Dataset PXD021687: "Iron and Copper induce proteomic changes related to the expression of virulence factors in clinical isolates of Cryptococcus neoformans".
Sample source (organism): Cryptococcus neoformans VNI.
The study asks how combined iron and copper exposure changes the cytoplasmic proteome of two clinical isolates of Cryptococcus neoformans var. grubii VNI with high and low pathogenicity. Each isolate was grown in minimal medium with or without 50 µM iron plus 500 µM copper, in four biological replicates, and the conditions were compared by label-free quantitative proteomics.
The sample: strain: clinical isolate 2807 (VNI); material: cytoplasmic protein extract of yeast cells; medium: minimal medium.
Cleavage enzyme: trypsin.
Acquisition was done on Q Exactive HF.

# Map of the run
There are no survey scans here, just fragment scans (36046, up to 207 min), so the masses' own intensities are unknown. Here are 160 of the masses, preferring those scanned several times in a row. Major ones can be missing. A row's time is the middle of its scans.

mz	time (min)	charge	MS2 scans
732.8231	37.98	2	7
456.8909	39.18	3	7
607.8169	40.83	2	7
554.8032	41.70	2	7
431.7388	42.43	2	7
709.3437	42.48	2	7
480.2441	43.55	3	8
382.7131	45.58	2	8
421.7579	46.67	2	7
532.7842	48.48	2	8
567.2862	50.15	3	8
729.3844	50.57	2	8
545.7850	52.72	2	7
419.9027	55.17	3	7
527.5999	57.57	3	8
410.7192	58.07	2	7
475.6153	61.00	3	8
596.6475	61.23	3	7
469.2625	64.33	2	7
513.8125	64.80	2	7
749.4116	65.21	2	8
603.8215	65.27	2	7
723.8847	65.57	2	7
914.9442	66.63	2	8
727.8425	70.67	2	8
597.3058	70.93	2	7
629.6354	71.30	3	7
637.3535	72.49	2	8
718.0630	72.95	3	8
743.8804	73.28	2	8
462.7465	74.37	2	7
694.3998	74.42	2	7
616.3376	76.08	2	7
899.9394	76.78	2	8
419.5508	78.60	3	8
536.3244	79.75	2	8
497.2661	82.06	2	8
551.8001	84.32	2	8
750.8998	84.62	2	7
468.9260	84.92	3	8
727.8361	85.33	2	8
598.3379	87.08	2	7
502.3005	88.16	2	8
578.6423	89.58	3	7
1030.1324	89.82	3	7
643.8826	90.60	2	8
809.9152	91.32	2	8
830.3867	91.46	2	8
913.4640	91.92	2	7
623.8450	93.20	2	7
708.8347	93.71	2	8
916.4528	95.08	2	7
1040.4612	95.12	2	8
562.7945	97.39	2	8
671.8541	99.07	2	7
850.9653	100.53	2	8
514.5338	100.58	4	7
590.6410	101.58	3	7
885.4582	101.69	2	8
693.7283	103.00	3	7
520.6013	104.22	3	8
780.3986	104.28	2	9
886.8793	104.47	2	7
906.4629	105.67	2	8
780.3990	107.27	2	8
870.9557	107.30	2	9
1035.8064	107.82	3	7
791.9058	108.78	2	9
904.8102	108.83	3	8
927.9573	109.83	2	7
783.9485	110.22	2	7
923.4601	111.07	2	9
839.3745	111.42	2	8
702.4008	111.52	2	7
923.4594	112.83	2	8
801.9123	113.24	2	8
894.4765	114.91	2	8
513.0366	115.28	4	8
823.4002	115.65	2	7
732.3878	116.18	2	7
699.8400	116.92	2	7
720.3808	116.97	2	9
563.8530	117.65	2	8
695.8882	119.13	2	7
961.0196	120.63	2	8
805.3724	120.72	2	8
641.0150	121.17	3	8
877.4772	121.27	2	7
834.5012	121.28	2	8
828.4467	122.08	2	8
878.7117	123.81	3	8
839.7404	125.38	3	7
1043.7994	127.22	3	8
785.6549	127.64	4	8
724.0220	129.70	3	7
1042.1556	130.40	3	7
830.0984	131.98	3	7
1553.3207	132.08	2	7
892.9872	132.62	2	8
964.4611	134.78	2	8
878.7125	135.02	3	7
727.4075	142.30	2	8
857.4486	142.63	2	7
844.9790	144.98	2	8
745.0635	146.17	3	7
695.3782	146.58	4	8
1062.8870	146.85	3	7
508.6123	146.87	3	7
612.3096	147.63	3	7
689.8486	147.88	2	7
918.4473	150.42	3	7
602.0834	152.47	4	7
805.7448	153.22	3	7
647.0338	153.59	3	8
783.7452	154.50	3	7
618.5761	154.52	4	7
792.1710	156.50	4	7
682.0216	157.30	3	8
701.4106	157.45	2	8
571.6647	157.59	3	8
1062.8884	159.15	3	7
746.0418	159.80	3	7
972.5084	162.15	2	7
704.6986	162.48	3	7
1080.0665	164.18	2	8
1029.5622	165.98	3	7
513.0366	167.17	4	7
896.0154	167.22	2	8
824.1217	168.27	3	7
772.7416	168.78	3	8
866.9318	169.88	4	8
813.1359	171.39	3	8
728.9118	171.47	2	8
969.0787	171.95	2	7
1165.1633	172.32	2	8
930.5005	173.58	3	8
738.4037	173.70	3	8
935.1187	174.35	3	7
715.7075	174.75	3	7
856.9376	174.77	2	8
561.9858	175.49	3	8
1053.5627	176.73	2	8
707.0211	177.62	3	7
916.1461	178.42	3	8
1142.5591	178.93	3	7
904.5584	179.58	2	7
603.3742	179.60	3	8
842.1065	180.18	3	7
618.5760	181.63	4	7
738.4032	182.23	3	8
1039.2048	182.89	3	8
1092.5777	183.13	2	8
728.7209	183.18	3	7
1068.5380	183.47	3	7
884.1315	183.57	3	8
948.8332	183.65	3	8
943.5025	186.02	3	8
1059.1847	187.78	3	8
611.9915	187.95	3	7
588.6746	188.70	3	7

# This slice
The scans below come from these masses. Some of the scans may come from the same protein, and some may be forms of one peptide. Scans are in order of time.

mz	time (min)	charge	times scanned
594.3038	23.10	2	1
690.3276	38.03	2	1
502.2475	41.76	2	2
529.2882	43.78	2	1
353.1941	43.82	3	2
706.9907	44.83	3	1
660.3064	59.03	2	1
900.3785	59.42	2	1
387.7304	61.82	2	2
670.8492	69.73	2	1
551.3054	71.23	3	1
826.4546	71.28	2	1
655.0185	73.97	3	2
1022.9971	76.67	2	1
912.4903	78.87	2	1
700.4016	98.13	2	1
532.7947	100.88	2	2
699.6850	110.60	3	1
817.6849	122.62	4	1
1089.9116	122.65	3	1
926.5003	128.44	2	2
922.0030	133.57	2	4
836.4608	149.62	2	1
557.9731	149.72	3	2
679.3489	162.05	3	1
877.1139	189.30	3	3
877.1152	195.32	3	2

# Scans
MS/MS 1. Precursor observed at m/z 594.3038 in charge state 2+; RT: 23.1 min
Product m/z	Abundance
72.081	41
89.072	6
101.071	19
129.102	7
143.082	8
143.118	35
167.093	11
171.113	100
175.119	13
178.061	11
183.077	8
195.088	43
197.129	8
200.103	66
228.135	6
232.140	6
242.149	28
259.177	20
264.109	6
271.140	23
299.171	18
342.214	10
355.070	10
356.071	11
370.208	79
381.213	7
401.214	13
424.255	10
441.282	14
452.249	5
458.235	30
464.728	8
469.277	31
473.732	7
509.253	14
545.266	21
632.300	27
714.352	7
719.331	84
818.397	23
Fragment ions: 72.081: imm. V | 101.071: imm. Q | 143.082: internal-AA | 143.118: a2 | 171.113: b2 | 175.119: y1 | 200.103: internal-AQ | 228.135: internal-QV | 242.149: b3 | 271.140: internal-AAQ | 299.171: internal-AQV | 342.214: a4 | 370.208: b4 | 401.214: y3 | 441.282: a5 | 452.249: b5-NH3 | 458.235: y4 | 464.728: y9-H2O++ | 469.277: b5 | 473.732: y9++ | 509.253: y10++ | 545.266: y5 | 632.300: y6 | 719.331: y7 | 818.397: y8
Match: VAAQVSSSGPER
Assignment confidence: 99%
Next best: nothing close

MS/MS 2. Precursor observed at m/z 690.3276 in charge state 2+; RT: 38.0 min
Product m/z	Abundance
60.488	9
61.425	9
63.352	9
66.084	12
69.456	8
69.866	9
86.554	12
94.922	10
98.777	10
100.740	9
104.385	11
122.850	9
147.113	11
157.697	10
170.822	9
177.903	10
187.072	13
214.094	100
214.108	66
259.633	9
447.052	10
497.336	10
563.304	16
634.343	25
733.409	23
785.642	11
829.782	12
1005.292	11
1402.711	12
Fragment ions: 147.113: y1 | 187.072: b2 | 563.304: y5 | 634.343: y6 | 733.409: y7
Match: ADNSC[Carbamidomethyl]VVATDTVK
Assignment confidence: 90%
Next best: nothing close

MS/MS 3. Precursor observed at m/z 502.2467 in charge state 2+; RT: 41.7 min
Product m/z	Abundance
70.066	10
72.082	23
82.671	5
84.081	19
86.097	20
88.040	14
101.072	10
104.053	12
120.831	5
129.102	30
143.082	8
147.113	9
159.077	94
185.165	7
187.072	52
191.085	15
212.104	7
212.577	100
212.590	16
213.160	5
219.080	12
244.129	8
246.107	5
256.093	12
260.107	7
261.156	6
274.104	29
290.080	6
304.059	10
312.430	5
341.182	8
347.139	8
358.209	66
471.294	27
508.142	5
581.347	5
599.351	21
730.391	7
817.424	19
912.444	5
Fragment ions: 70.066: imm. P | 84.081: imm. K-NH3 | 86.097: imm. L/I | 88.040: a1 | 101.072: imm. Q | 104.053: imm. M | 129.102: y1-H2O | 147.113: y1 | 159.077: a2 | 187.072: b2 | 191.085: internal-SM-CO | 212.104: internal-PN | 219.080: internal-SM | 244.129: y2-NH3 | 246.107: a3 | 256.093: b3-H2O | 260.107: internal-MQ | 261.156: y2 | 274.104: b3 | 341.182: y3-NH3 | 347.139: internal-SMQ | 358.209: y3 | 471.294: y4 | 599.351: y5 | 730.391: y6 | 817.424: y7
Match: DASMQLPNK
Assignment confidence: 99%
Next best: nothing close

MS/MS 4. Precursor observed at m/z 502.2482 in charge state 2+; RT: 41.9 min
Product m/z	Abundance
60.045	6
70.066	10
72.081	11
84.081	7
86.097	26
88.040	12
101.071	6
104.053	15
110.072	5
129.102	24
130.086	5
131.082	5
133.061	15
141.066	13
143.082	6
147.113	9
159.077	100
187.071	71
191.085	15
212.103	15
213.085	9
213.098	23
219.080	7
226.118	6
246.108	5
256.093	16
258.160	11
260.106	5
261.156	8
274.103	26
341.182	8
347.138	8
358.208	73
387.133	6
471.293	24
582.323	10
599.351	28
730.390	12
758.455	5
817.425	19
Same precursor as scan 3 and at about the same time. The peaks in common include that scan's b3, y1, y2, y3, y4, y5, y6 and y7.
Fragment ions: 60.045: imm. S | 70.066: imm. P | 84.081: imm. K-NH3 | 86.097: imm. L/I | 88.040: a1 | 101.071: imm. Q | 104.053: imm. M | 129.102: y1-H2O | 130.086: y1-NH3 | 147.113: y1 | 159.077: a2 | 187.071: b2 | 191.085: internal-SM-CO | 212.103: internal-PN | 219.080: internal-SM | 246.108: a3 | 256.093: b3-H2O | 260.106: internal-MQ | 261.156: y2 | 274.103: b3 | 341.182: y3-NH3 | 347.138: internal-SMQ | 358.208: y3 | 387.133: b4-H2O | 471.293: y4 | 582.323: y5-NH3 | 599.351: y5 | 730.390: y6 | 817.425: y7
Match: DASMQLPNK
Assignment confidence: 99%
Next best: nothing close

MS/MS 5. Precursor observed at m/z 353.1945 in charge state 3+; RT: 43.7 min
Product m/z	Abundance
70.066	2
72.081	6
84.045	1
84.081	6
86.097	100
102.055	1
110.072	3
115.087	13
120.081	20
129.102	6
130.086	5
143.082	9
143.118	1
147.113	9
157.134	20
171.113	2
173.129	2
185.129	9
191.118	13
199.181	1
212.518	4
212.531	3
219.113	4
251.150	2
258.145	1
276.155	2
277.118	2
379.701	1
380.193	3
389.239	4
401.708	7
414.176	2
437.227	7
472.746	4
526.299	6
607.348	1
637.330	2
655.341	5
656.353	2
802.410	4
Fragment ions: 84.045: imm. E-H2O | 84.081: imm. K-NH3 | 86.097: imm. L/I | 102.055: imm. E | 110.072: imm. H | 115.087: internal-AA-CO | 120.081: imm. F | 129.102: y1-H2O | 130.086: y1-NH3 | 143.082: internal-AA | 147.113: y1 | 157.134: a2 | 185.129: b2 | 191.118: internal-AF-CO | 219.113: internal-AF | 251.150: internal-HL | 258.145: y2-H2O | 276.155: y2 | 277.118: internal-FE | 380.193: internal-EHL | 389.239: y3 | 401.708: y6++ | 414.176: internal-FEH | 437.227: y7++ | 472.746: y8++ | 526.299: y4 | 637.330: y5-H2O | 655.341: y5 | 802.410: y6
Match: LAAFEHLEK
Assignment confidence: 99%
Next best: nothing close

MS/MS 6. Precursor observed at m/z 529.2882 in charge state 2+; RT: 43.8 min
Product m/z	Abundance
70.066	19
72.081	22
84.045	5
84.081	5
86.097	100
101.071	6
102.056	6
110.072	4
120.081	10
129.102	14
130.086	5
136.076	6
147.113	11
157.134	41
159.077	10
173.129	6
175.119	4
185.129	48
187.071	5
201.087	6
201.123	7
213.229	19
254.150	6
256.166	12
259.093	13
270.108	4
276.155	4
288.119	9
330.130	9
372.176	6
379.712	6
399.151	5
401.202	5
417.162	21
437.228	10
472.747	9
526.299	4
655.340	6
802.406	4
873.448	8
Same neutral mass as scan 5, in a different charge state and at about the same time. The peaks in common include that scan's b2, y1, y2, y4, y5, y6, y7++ and y8++.
Fragment ions: 84.045: imm. E-H2O | 84.081: imm. K-NH3 | 86.097: imm. L/I | 102.056: imm. E | 110.072: imm. H | 120.081: imm. F | 129.102: y1-H2O | 130.086: y1-NH3 | 147.113: y1 | 157.134: a2 | 185.129: b2 | 256.166: b3 | 276.155: y2 | 437.228: y7++ | 472.747: y8++ | 526.299: y4 | 655.340: y5 | 802.406: y6 | 873.448: y7
Match: LAAFEHLEK
Assignment confidence: 99%
Next best: nothing close

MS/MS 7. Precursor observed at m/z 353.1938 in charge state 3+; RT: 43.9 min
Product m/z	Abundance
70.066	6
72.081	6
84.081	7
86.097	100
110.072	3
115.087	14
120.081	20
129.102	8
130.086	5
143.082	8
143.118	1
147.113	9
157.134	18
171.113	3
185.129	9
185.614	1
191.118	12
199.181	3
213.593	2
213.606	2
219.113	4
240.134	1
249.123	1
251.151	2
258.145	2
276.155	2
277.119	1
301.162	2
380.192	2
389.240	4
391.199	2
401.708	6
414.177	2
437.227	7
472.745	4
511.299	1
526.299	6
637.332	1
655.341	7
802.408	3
Same precursor as scan 5 and at about the same time. Recurring here: scan 5's y2, y3, y4, y5, y6, y6++, y7++ and y8++.
Fragment ions: 84.081: imm. K-NH3 | 86.097: imm. L/I | 110.072: imm. H | 115.087: internal-AA-CO | 120.081: imm. F | 129.102: y1-H2O | 130.086: y1-NH3 | 143.082: internal-AA | 147.113: y1 | 157.134: a2 | 185.129: b2 | 191.118: internal-AF-CO | 219.113: internal-AF | 249.123: internal-FE-CO | 251.151: internal-HL | 258.145: y2-H2O | 276.155: y2 | 277.119: internal-FE | 380.192: internal-EHL | 389.240: y3 | 401.708: y6++ | 414.177: internal-FEH | 437.227: y7++ | 472.745: y8++ | 526.299: y4 | 637.332: y5-H2O | 655.341: y5 | 802.408: y6
Match: LAAFEHLEK
Assignment confidence: 99%
Next best: nothing close

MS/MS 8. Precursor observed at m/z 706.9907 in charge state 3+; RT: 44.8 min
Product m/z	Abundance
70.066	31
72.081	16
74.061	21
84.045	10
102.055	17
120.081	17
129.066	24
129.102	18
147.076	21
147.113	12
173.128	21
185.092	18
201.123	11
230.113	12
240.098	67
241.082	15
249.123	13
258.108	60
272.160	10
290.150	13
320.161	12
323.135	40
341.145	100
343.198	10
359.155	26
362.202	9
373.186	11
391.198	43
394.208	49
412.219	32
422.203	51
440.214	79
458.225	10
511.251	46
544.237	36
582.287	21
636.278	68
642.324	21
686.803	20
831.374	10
Fragment ions: 70.066: imm. P | 72.081: imm. V | 74.061: y1++ | 84.045: imm. E-H2O | 102.055: a1 | 120.081: imm. F | 129.102: y1-H2O | 147.113: y1 | 173.128: internal-TV-CO | 185.092: internal-PS | 201.123: internal-TV | 230.113: a2 | 240.098: b2-H2O | 241.082: b2-NH3 | 249.123: internal-FT | 258.108: b2 | 272.160: internal-TVA | 290.150: internal-AAF | 320.161: internal-AFT | 341.145: b3-H2O | 343.198: internal-TVAA | 359.155: b3 | 362.202: y3 | 391.198: internal-AAFT | 440.214: b4-H2O | 458.225: b4 | 511.251: b5-H2O | 544.237: y10++ | 582.287: b6-H2O | 636.278: y12++ | 686.803: y13++ | 831.374: y16++
Match: EQTVAAFTPSPSDSDSHSQK
Assignment confidence: 90%
Next best: nothing close

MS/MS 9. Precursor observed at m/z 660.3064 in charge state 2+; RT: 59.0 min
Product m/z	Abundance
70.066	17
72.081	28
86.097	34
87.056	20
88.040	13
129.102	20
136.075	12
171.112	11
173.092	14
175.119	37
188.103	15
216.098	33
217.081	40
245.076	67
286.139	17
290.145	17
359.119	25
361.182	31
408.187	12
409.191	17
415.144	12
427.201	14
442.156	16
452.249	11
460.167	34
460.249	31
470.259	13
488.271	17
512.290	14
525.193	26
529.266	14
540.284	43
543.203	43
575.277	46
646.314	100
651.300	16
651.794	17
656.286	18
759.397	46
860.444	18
Fragment ions: 72.081: imm. V | 86.097: imm. L/I | 87.056: imm. N | 88.040: a1 | 171.112: internal-VA | 175.119: y1 | 188.103: internal-NT-CO | 216.098: internal-NT | 217.081: a2 | 245.076: b2 | 286.139: internal-ADV | 290.145: y2 | 359.119: b3 | 361.182: y3 | 442.156: b4-H2O | 460.167: b4 | 460.249: y4 | 529.266: y10-H2O++ | 543.203: b5-H2O | 575.277: y5 | 646.314: y6 | 651.300: precursor-H2O++ | 651.794: precursor-NH3++ | 656.286: b6-H2O | 759.397: y7 | 860.444: y8
Match: DENTTLADVADR
Assignment confidence: 99%
Next best: nothing close

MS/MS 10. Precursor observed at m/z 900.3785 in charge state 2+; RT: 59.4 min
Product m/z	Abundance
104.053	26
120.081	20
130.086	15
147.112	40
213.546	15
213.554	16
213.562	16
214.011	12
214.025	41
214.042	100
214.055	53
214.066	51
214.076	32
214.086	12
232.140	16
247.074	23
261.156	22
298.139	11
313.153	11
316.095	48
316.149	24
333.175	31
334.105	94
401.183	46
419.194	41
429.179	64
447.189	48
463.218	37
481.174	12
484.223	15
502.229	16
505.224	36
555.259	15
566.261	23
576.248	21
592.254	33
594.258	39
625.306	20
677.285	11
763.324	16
Fragment ions: 104.053: imm. M | 120.081: imm. F | 130.086: y1-NH3 | 147.112: y1 | 247.074: b2 | 316.095: b3-H2O | 316.149: y3-NH3 | 333.175: y3 | 334.105: b3 | 419.194: a4 | 429.179: b4-H2O | 447.189: b4 | 463.218: internal-DSLF | 505.224: y5 | 566.261: a5 | 576.248: b5-H2O | 592.254: y6 | 594.258: b5 | 677.285: y15++ | 763.324: y8
Match: MDSLFGGGANSGNSGDGEK
Assignment confidence: 99%
Next best: nothing close

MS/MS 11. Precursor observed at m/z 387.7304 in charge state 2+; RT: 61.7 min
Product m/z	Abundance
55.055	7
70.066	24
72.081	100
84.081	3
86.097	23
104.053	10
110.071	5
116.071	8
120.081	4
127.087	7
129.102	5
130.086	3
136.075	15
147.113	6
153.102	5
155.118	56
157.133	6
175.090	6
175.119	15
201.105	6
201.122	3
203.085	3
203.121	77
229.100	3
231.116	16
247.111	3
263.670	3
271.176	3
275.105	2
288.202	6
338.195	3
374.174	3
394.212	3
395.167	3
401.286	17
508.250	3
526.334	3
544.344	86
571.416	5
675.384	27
Fragment ions: nothing assigned
Match: not identified

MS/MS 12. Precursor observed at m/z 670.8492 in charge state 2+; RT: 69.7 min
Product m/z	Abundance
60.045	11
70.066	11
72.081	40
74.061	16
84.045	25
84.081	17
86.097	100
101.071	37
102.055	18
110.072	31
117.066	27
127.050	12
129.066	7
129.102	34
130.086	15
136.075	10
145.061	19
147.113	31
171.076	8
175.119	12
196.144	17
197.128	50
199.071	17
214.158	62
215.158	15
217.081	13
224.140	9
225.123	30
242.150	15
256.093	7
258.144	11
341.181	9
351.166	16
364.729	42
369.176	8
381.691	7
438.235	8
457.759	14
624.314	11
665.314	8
Fragment ions: nothing assigned
Match: unidentified

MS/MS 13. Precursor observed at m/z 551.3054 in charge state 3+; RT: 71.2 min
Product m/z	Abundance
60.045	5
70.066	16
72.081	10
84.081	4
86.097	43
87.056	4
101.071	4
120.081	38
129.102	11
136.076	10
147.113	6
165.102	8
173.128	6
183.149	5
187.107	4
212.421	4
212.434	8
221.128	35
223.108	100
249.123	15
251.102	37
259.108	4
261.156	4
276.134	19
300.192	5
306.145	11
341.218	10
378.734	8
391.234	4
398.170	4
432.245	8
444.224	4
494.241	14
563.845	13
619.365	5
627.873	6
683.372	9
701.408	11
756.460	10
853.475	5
Fragment ions: 60.045: a1 | 70.066: imm. P | 72.081: imm. V | 84.081: imm. K-NH3 | 86.097: imm. L/I | 101.071: imm. Q | 120.081: imm. F | 129.102: y1-H2O | 136.076: imm. Y | 147.113: y1 | 187.107: internal-SV | 223.108: a2 | 251.102: b2 | 276.134: internal-FQ | 300.192: internal-SVL | 378.734: y7++ | 398.170: b3 | 432.245: y4 | 563.845: y11++ | 619.365: y12-NH3++ | 627.873: y12++ | 701.408: y13++ | 756.460: y7
Match: SYFQSVLAPVKPSTK
Assignment confidence: 90%
Next best: nothing close
Probable second peptide in the scan: TFGIGGDLPPK (2+, m/z 551.30): 249.123: b2 | 306.145: b3 | 341.218: y3 | 683.372: y7 | 853.475: y9

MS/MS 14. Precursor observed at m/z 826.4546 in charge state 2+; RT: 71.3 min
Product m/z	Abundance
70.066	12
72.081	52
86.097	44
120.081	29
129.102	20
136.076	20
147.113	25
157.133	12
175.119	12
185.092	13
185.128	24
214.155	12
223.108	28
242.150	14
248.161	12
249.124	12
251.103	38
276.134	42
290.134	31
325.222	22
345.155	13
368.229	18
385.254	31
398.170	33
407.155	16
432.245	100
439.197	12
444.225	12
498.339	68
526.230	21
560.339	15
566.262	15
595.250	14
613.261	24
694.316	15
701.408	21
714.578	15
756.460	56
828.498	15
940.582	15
The same neutral mass as scan 13, at another charge and at about the same time. The peaks in common include scan 13's b2, b3, y1, y4, y7 and y13++.
Fragment ions: 70.066: imm. P | 72.081: imm. V | 86.097: imm. L/I | 120.081: imm. F | 129.102: y1-H2O | 136.076: imm. Y | 147.113: y1 | 157.133: internal-LA-CO | 185.092: internal-PS | 185.128: internal-LA | 223.108: a2 | 248.161: y2 | 251.103: b2 | 276.134: internal-FQ | 325.222: internal-PVK | 398.170: b3 | 432.245: y4 | 439.197: internal-YFQ | 526.230: b4 | 560.339: y5 | 595.250: b5-H2O | 613.261: b5 | 694.316: b6-H2O | 701.408: y13++ | 756.460: y7 | 940.582: y9
Match: SYFQSVLAPVKPSTK
Assignment confidence: 99%
Next best: nothing close

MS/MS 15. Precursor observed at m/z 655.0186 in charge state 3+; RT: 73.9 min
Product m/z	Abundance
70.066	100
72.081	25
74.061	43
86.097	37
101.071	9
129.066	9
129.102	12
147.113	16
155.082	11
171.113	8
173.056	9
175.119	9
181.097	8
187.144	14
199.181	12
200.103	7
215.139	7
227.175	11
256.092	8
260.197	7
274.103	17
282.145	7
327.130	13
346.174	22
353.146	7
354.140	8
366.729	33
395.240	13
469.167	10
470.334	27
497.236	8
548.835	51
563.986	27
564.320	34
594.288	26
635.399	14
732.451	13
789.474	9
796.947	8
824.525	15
Fragment ions: 70.066: imm. P | 74.061: imm. T | 86.097: imm. L/I | 101.071: imm. Q | 155.082: internal-GP | 171.113: internal-LG | 173.056: b2 | 175.119: y1 | 256.092: b3-H2O | 274.103: b3 | 282.145: internal-PPS | 353.146: b4-H2O | 366.729: y6++ | 395.240: y7++ | 497.236: internal-PSPSQ | 548.835: y10++ | 563.986: y16+++ | 564.320: y16+++ iso1 | 594.288: internal-PPSPSQ | 635.399: y5 | 732.451: y6 | 789.474: y7 | 796.947: y15++
Match: GDTPPSPSQPPLGPPIHIR
Assignment confidence: 90%
Next best: nothing close

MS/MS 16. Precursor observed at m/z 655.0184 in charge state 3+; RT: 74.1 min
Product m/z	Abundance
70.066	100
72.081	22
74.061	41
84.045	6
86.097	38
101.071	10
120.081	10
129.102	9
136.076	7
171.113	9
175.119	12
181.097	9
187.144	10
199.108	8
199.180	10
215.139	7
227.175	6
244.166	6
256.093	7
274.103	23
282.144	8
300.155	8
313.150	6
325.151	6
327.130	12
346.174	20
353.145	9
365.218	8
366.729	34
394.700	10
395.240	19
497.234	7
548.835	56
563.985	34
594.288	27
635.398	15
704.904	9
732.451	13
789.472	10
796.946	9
Same precursor as scan 15 and at about the same time. The peaks in common include that scan's y5, y6, y6++, y7, y7++, y10++, y15++ and y16+++.
Fragment ions: 70.066: imm. P | 74.061: imm. T | 84.045: imm. Q-NH3 | 86.097: imm. L/I | 101.071: imm. Q | 171.113: internal-LG | 175.119: y1 | 181.097: internal-TP-H2O | 199.108: internal-TP | 256.093: b3-H2O | 274.103: b3 | 282.144: internal-PPS | 313.150: internal-PSQ | 353.145: b4-H2O | 365.218: internal-PPLG | 366.729: y6++ | 395.240: y7++ | 497.234: internal-PSPSQ | 548.835: y10++ | 563.985: y16+++ | 594.288: internal-PPSPSQ | 635.398: y5 | 704.904: y13++ | 732.451: y6 | 789.472: y7 | 796.946: y15++
Match: GDTPPSPSQPPLGPPIHIR
Assignment confidence: 90%
Next best: nothing close

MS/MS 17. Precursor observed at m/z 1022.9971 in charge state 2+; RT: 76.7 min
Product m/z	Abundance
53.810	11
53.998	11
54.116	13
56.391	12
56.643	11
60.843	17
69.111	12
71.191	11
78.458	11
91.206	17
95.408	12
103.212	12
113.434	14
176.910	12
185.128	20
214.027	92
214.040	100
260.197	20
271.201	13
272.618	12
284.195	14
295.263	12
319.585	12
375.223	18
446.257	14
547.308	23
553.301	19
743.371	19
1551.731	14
Fragment ions: 185.128: b2 | 260.197: y2 | 284.195: b3 | 375.223: y3 | 446.257: y4 | 547.308: y5 | 743.371: b7
Match: AIVEC[Carbamidomethyl]AVDGTAGPDAATADLK
Assignment confidence: 90%
Next best: nothing close

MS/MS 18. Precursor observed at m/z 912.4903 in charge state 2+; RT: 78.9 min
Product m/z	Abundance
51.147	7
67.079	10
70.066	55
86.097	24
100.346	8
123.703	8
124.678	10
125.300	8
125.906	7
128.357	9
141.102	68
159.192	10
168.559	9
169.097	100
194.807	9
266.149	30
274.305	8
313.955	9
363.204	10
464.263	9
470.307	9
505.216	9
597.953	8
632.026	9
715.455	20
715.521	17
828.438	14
Fragment ions: 70.066: imm. P | 86.097: imm. L/I | 141.102: a2 | 169.097: b2 | 266.149: b3 | 363.204: b4 | 828.438: y19++
Match: APPPGSAGSAAASGAGPLLFK
Assignment confidence: 60%
Next best: nothing close

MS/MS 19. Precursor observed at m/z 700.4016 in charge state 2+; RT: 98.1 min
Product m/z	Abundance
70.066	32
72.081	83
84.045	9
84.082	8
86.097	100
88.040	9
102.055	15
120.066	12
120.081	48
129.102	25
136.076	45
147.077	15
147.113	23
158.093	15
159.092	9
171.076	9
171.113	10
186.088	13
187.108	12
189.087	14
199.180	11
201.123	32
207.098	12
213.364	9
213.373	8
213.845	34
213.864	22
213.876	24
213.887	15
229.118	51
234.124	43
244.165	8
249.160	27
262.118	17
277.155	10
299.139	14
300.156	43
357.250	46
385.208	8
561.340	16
Fragment ions: 70.066: imm. P | 72.081: imm. V | 84.045: imm. E-H2O | 84.082: imm. K-NH3 | 86.097: imm. L/I | 102.055: imm. E | 120.081: imm. F | 129.102: y1-H2O | 147.113: y1 | 158.093: internal-AN-CO | 171.113: internal-LG | 186.088: internal-AN | 201.123: a2 | 229.118: b2 | 300.156: b3 | 357.250: y3 | 385.208: internal-EALA | 561.340: y5
Match: VEALANQLGFPLK
Assignment confidence: 90%
Next best: nothing close

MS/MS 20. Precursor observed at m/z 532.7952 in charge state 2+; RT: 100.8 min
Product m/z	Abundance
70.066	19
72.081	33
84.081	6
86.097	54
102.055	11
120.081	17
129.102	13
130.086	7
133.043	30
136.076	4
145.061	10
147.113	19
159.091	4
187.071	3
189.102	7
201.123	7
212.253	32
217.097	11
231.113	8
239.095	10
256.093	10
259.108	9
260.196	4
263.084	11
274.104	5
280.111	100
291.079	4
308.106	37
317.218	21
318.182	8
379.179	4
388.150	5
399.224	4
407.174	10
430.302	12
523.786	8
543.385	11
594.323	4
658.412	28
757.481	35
Fragment ions: 72.081: imm. V | 84.081: imm. K-NH3 | 86.097: imm. L/I | 120.081: imm. F | 129.102: y1-H2O | 130.086: y1-NH3 | 133.043: a1 | 147.113: y1 | 260.196: y2 | 280.111: a2 | 308.106: b2 | 317.218: y3 | 379.179: a3 | 399.224: internal-DIIG | 407.174: b3 | 430.302: y4 | 523.786: precursor-H2O++ | 543.385: y5 | 658.412: y6 | 757.481: y7
Match: C[Carbamidomethyl]FVDIIGLK
Assignment confidence: 99%
Next best: nothing close

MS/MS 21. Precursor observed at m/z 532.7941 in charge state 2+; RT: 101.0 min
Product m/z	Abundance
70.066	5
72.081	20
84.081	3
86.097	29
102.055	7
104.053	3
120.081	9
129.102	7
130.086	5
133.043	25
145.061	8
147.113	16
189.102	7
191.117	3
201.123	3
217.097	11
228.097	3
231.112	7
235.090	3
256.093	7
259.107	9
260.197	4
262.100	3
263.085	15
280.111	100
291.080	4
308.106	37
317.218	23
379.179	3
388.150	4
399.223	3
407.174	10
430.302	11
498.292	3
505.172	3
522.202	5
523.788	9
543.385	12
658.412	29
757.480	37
Same precursor as scan 20 and at about the same time. The peaks in common include scan 20's b3, y1, y2, y3, y4, y5, y6 and y7.
Fragment ions: 72.081: imm. V | 84.081: imm. K-NH3 | 86.097: imm. L/I | 120.081: imm. F | 129.102: y1-H2O | 130.086: y1-NH3 | 133.043: a1 | 147.113: y1 | 260.197: y2 | 280.111: a2 | 308.106: b2 | 317.218: y3 | 379.179: a3 | 399.223: internal-DIIG | 407.174: b3 | 430.302: y4 | 522.202: b4 | 523.788: precursor-H2O++ | 543.385: y5 | 658.412: y6 | 757.480: y7
Match: C[Carbamidomethyl]FVDIIGLK
Assignment confidence: 99%
Next best: nothing close

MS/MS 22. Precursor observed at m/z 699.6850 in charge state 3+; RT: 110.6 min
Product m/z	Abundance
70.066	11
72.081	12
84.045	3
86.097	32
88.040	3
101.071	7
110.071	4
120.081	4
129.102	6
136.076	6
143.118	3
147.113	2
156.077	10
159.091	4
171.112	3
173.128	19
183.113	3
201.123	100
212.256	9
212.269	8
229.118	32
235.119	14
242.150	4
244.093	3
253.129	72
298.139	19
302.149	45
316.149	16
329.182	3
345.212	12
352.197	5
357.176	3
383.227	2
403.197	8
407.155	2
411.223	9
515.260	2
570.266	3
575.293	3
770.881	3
Fragment ions: nothing assigned
Match: not identified

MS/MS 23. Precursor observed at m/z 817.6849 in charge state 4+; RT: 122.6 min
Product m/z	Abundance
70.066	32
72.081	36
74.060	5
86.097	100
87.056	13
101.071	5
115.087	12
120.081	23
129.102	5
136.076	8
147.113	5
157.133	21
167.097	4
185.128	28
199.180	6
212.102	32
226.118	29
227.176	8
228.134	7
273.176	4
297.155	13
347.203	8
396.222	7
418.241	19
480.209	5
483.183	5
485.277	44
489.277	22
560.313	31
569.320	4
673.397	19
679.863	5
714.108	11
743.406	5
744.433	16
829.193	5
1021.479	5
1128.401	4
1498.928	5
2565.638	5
Fragment ions: 70.066: imm. P | 72.081: imm. V | 74.060: imm. T | 86.097: imm. L/I | 87.056: imm. N | 101.071: imm. Q | 120.081: imm. F | 136.076: imm. Y | 157.133: a2 | 185.128: b2 | 212.102: internal-PN | 226.118: internal-PQ | 228.134: internal-QV | 297.155: internal-PQA | 347.203: y3 | 396.222: b4 | 418.241: y4 | 485.277: y10++ | 489.277: y5 | 560.313: y6 | 673.397: y7 | 744.433: y8
Match: IAPNPAYLAQVPDKPGEYFLNPQALAAATAR
Assignment confidence: 90%
Next best: nothing close

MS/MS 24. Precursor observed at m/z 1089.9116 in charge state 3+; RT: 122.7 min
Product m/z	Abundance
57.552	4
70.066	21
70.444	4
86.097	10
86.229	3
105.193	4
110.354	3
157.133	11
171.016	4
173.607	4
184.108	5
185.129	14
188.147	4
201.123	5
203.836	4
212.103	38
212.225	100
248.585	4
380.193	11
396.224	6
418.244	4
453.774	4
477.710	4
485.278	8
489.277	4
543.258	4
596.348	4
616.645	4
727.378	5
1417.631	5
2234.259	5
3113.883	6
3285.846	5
Same neutral mass as scan 23, at another charge and at about the same time. Shared peaks include that scan's b2, b4, y4, y5 and y10++.
Fragment ions: 70.066: imm. P | 86.097: imm. L/I | 157.133: a2 | 185.129: b2 | 380.193: internal-APNP | 396.224: b4 | 418.244: y4 | 485.278: y10++ | 489.277: y5 | 543.258: internal-PNPAY | 727.378: b7
Match: IAPNPAYLAQVPDKPGEYFLNPQALAAATAR
Assignment confidence: 60%
Next best: nothing close

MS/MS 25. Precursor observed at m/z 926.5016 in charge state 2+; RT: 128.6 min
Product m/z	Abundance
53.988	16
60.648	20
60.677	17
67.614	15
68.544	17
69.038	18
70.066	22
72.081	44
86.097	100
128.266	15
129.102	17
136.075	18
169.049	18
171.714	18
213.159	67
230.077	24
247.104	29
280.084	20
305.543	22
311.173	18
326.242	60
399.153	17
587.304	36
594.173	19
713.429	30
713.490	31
Fragment ions: nothing assigned
Match: unknown

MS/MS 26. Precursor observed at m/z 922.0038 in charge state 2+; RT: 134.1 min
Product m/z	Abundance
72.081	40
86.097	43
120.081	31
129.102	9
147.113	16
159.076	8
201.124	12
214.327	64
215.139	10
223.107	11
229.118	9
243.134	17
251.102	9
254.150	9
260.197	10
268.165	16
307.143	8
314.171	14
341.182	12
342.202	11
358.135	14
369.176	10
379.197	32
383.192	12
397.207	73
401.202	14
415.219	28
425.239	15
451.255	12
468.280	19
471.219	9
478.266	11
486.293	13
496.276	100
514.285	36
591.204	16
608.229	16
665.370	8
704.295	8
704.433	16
Fragment ions: 72.081: imm. V | 86.097: imm. L/I | 120.081: imm. F | 129.102: y1-H2O | 147.113: y1 | 201.124: internal-TV | 215.139: a2 | 229.118: internal-LD | 243.134: b2 | 307.143: y2 | 314.171: b3 | 342.202: internal-ILD | 397.207: b4-H2O | 415.219: b4 | 425.239: internal-LDPV | 486.293: a5 | 496.276: b5-H2O | 514.285: b5 | 665.370: y11++
Match: ELATVPLILDPVFQC[Carbamidomethyl]K
Assignment confidence: 90%
Next best: nothing close

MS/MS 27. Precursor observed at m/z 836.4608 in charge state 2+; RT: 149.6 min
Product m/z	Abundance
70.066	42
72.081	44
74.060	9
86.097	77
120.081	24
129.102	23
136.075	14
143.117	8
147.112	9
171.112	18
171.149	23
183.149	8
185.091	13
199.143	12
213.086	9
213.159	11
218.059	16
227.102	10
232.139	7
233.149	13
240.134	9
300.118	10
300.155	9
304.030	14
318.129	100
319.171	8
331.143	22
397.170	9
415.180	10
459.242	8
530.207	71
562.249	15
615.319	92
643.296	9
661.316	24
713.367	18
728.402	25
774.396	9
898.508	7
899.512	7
Fragment ions: 70.066: imm. P | 72.081: imm. V | 86.097: imm. L/I | 120.081: imm. F | 143.117: a2 | 171.112: b2 | 213.159: internal-VL | 232.139: y2 | 300.155: b3 | 319.171: y3 | 397.170: b4-H2O | 415.180: b4 | 562.249: b5 | 615.319: y6 | 661.316: b6 | 728.402: y7 | 774.396: b7 | 898.508: y9 | 899.512: y9 iso1
Match: GLEDFVLGLLPAQSGR
Assignment confidence: 99%
Next best: nothing close

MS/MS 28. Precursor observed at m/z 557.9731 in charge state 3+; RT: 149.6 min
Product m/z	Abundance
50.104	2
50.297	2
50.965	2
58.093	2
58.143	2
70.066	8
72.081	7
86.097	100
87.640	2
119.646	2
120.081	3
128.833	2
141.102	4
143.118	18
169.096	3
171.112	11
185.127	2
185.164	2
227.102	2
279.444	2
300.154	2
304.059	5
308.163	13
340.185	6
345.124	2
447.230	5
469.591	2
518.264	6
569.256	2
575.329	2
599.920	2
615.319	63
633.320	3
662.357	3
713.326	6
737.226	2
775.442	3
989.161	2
Same neutral mass as scan 27, at another charge and at about the same time. Recurring here: that scan's b2, b3 and y6.
Fragment ions: 70.066: imm. P | 72.081: imm. V | 86.097: imm. L/I | 120.081: imm. F | 141.102: internal-PA-CO | 143.118: a2 | 169.096: internal-PA | 171.112: b2 | 300.154: b3 | 308.163: y6++ | 447.230: y4 | 518.264: y5 | 615.319: y6
Match: GLEDFVLGLLPAQSGR
Assignment confidence: 90%
Next best: nothing close

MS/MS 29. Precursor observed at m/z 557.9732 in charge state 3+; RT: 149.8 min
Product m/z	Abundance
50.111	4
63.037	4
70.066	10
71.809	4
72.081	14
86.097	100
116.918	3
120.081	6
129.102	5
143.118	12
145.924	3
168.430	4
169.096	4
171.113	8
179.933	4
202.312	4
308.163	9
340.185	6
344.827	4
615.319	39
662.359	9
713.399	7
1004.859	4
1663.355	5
The same precursor as scan 28 and at about the same time. Recurring here: scan 28's b2, y6 and y6++.
Fragment ions: 70.066: imm. P | 72.081: imm. V | 86.097: imm. L/I | 120.081: imm. F | 143.118: a2 | 169.096: internal-PA | 171.113: b2 | 308.163: y6++ | 615.319: y6
Match: GLEDFVLGLLPAQSGR
Assignment confidence: 60%
Next best: nothing close

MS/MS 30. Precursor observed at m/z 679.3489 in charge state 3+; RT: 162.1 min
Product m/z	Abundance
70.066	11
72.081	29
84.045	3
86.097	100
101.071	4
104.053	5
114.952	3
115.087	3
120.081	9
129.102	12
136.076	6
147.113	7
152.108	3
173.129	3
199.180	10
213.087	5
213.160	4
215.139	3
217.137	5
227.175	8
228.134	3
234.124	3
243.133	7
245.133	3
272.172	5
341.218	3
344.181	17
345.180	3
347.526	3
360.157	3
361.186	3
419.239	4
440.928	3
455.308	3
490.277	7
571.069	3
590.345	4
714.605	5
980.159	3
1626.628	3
Fragment ions: nothing assigned
Match: none found

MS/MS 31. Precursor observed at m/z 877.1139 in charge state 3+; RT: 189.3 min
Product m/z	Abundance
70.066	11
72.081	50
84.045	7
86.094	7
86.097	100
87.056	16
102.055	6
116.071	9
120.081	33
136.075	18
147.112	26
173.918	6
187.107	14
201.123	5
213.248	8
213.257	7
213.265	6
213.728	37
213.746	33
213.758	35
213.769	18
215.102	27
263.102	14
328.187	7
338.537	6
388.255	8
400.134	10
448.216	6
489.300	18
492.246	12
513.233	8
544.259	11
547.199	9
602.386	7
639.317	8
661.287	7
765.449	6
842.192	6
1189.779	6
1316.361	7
Fragment ions: 72.081: imm. V | 84.045: imm. E-H2O | 86.097: imm. L/I | 102.055: imm. E | 120.081: imm. F | 136.075: imm. Y | 147.112: y1 | 187.107: a2 | 215.102: b2 | 328.187: b3 | 388.255: y3 | 489.300: y4 | 544.259: b5 | 602.386: y5 | 765.449: y6
Match: DVLDTFATDESASVQATLYLTLQK
Assignment confidence: 90%
Next best: nothing close

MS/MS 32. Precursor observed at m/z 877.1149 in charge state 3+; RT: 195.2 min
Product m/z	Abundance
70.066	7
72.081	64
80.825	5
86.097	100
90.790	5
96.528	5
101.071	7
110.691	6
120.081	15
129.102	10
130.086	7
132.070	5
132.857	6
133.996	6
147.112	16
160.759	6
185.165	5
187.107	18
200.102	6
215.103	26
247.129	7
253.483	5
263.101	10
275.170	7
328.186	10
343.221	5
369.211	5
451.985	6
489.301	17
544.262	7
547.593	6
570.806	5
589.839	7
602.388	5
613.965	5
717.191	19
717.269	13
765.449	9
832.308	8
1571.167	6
Same precursor as scan 31, but 6 min later. The peaks in common include scan 31's b2, b3, b5, y1, y4, y5 and y6.
Fragment ions: 72.081: imm. V | 86.097: imm. L/I | 101.071: imm. Q | 120.081: imm. F | 129.102: y1-H2O | 130.086: y1-NH3 | 147.112: y1 | 187.107: a2 | 200.102: internal-QA | 215.103: b2 | 275.170: y2 | 328.186: b3 | 489.301: y4 | 544.262: b5 | 589.839: y10++ | 602.388: y5 | 765.449: y6
Match: DVLDTFATDESASVQATLYLTLQK
Assignment confidence: 90%
Next best: nothing close

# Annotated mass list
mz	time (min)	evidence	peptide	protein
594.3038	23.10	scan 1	VAAQVSSSGPER	2',3'-cyclic-nucleotide 3'-phosphodiesterase (J9VP34)
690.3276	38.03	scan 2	ADNSC[Carbamidomethyl]VVATDTVK	Uricase (J9VS03)
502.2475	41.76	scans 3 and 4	DASMQLPNK	Uricase (J9VS03)
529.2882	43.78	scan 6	LAAFEHLEK	MHD domain-containing protein (J9VI21)
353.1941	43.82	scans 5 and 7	LAAFEHLEK	MHD domain-containing protein (J9VI21)
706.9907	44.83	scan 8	EQTVAAFTPSPSDSDSHSQK	2',3'-cyclic-nucleotide 3'-phosphodiesterase (J9VP34)
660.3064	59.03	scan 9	DENTTLADVADR	Uricase (J9VS03)
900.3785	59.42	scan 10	MDSLFGGGANSGNSGDGEK	MHD domain-containing protein (J9VI21)
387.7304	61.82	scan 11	no label	-
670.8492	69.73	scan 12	no label	-
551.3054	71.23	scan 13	SYFQSVLAPVKPSTK	2',3'-cyclic-nucleotide 3'-phosphodiesterase (J9VP34)
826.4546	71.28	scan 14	SYFQSVLAPVKPSTK	2',3'-cyclic-nucleotide 3'-phosphodiesterase (J9VP34)
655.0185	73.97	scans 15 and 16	GDTPPSPSQPPLGPPIHIR	MHD domain-containing protein (J9VI21)
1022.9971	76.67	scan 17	AIVEC[Carbamidomethyl]AVDGTAGPDAATADLK	Uricase (J9VS03)
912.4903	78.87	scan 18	APPPGSAGSAAASGAGPLLFK (uncertain)	MHD domain-containing protein (J9VI21), if the peptide is right
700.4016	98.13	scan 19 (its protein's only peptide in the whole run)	VEALANQLGFPLK	CAAX prenyl protease (J9VMT5) (rests on one peptide)
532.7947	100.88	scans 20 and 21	C[Carbamidomethyl]FVDIIGLK	Uricase (J9VS03)
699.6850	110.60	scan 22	no label	-
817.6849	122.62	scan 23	IAPNPAYLAQVPDKPGEYFLNPQALAAATAR	MHD domain-containing protein (J9VI21)
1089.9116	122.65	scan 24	IAPNPAYLAQVPDKPGEYFLNPQALAAATAR (uncertain)	MHD domain-containing protein (J9VI21), if the peptide is right
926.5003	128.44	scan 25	no label	-
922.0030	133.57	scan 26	ELATVPLILDPVFQC[Carbamidomethyl]K	MHD domain-containing protein (J9VI21)
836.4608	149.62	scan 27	GLEDFVLGLLPAQSGR	2',3'-cyclic-nucleotide 3'-phosphodiesterase (J9VP34)
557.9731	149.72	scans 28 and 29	GLEDFVLGLLPAQSGR	2',3'-cyclic-nucleotide 3'-phosphodiesterase (J9VP34)
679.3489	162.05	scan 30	no label	-
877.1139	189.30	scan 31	DVLDTFATDESASVQATLYLTLQK	Uricase (J9VS03)
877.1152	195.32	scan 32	DVLDTFATDESASVQATLYLTLQK	Uricase (J9VS03)

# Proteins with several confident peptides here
- Scans 1, 8, 13, 14, 27 and 28: 4 peptides of 2',3'-cyclic-nucleotide 3'-phosphodiesterase (CNAG_00933, J9VP34). These scans cover residues 87-98, 119-149 and 155-174 of its 240 residues. Scan 29 may belong here too.
- Scans 2, 3, 4, 9, 17, 20, 21, 31 and 32: 6 peptides of Uricase (CNAG_04307, J9VS03). These scans cover residues 51-63, 100-108, 131-151, 173-184, 228-251 and 261-269 of its 311 residues.
- Scans 5, 6, 7, 10, 15, 16, 23 and 26: 5 peptides of MHD domain-containing protein (CNAG_07571, J9VI21). These scans cover residues 646-704, 735-750 and 815-833 of its 910 residues. Scans 18 and 24 may belong here too.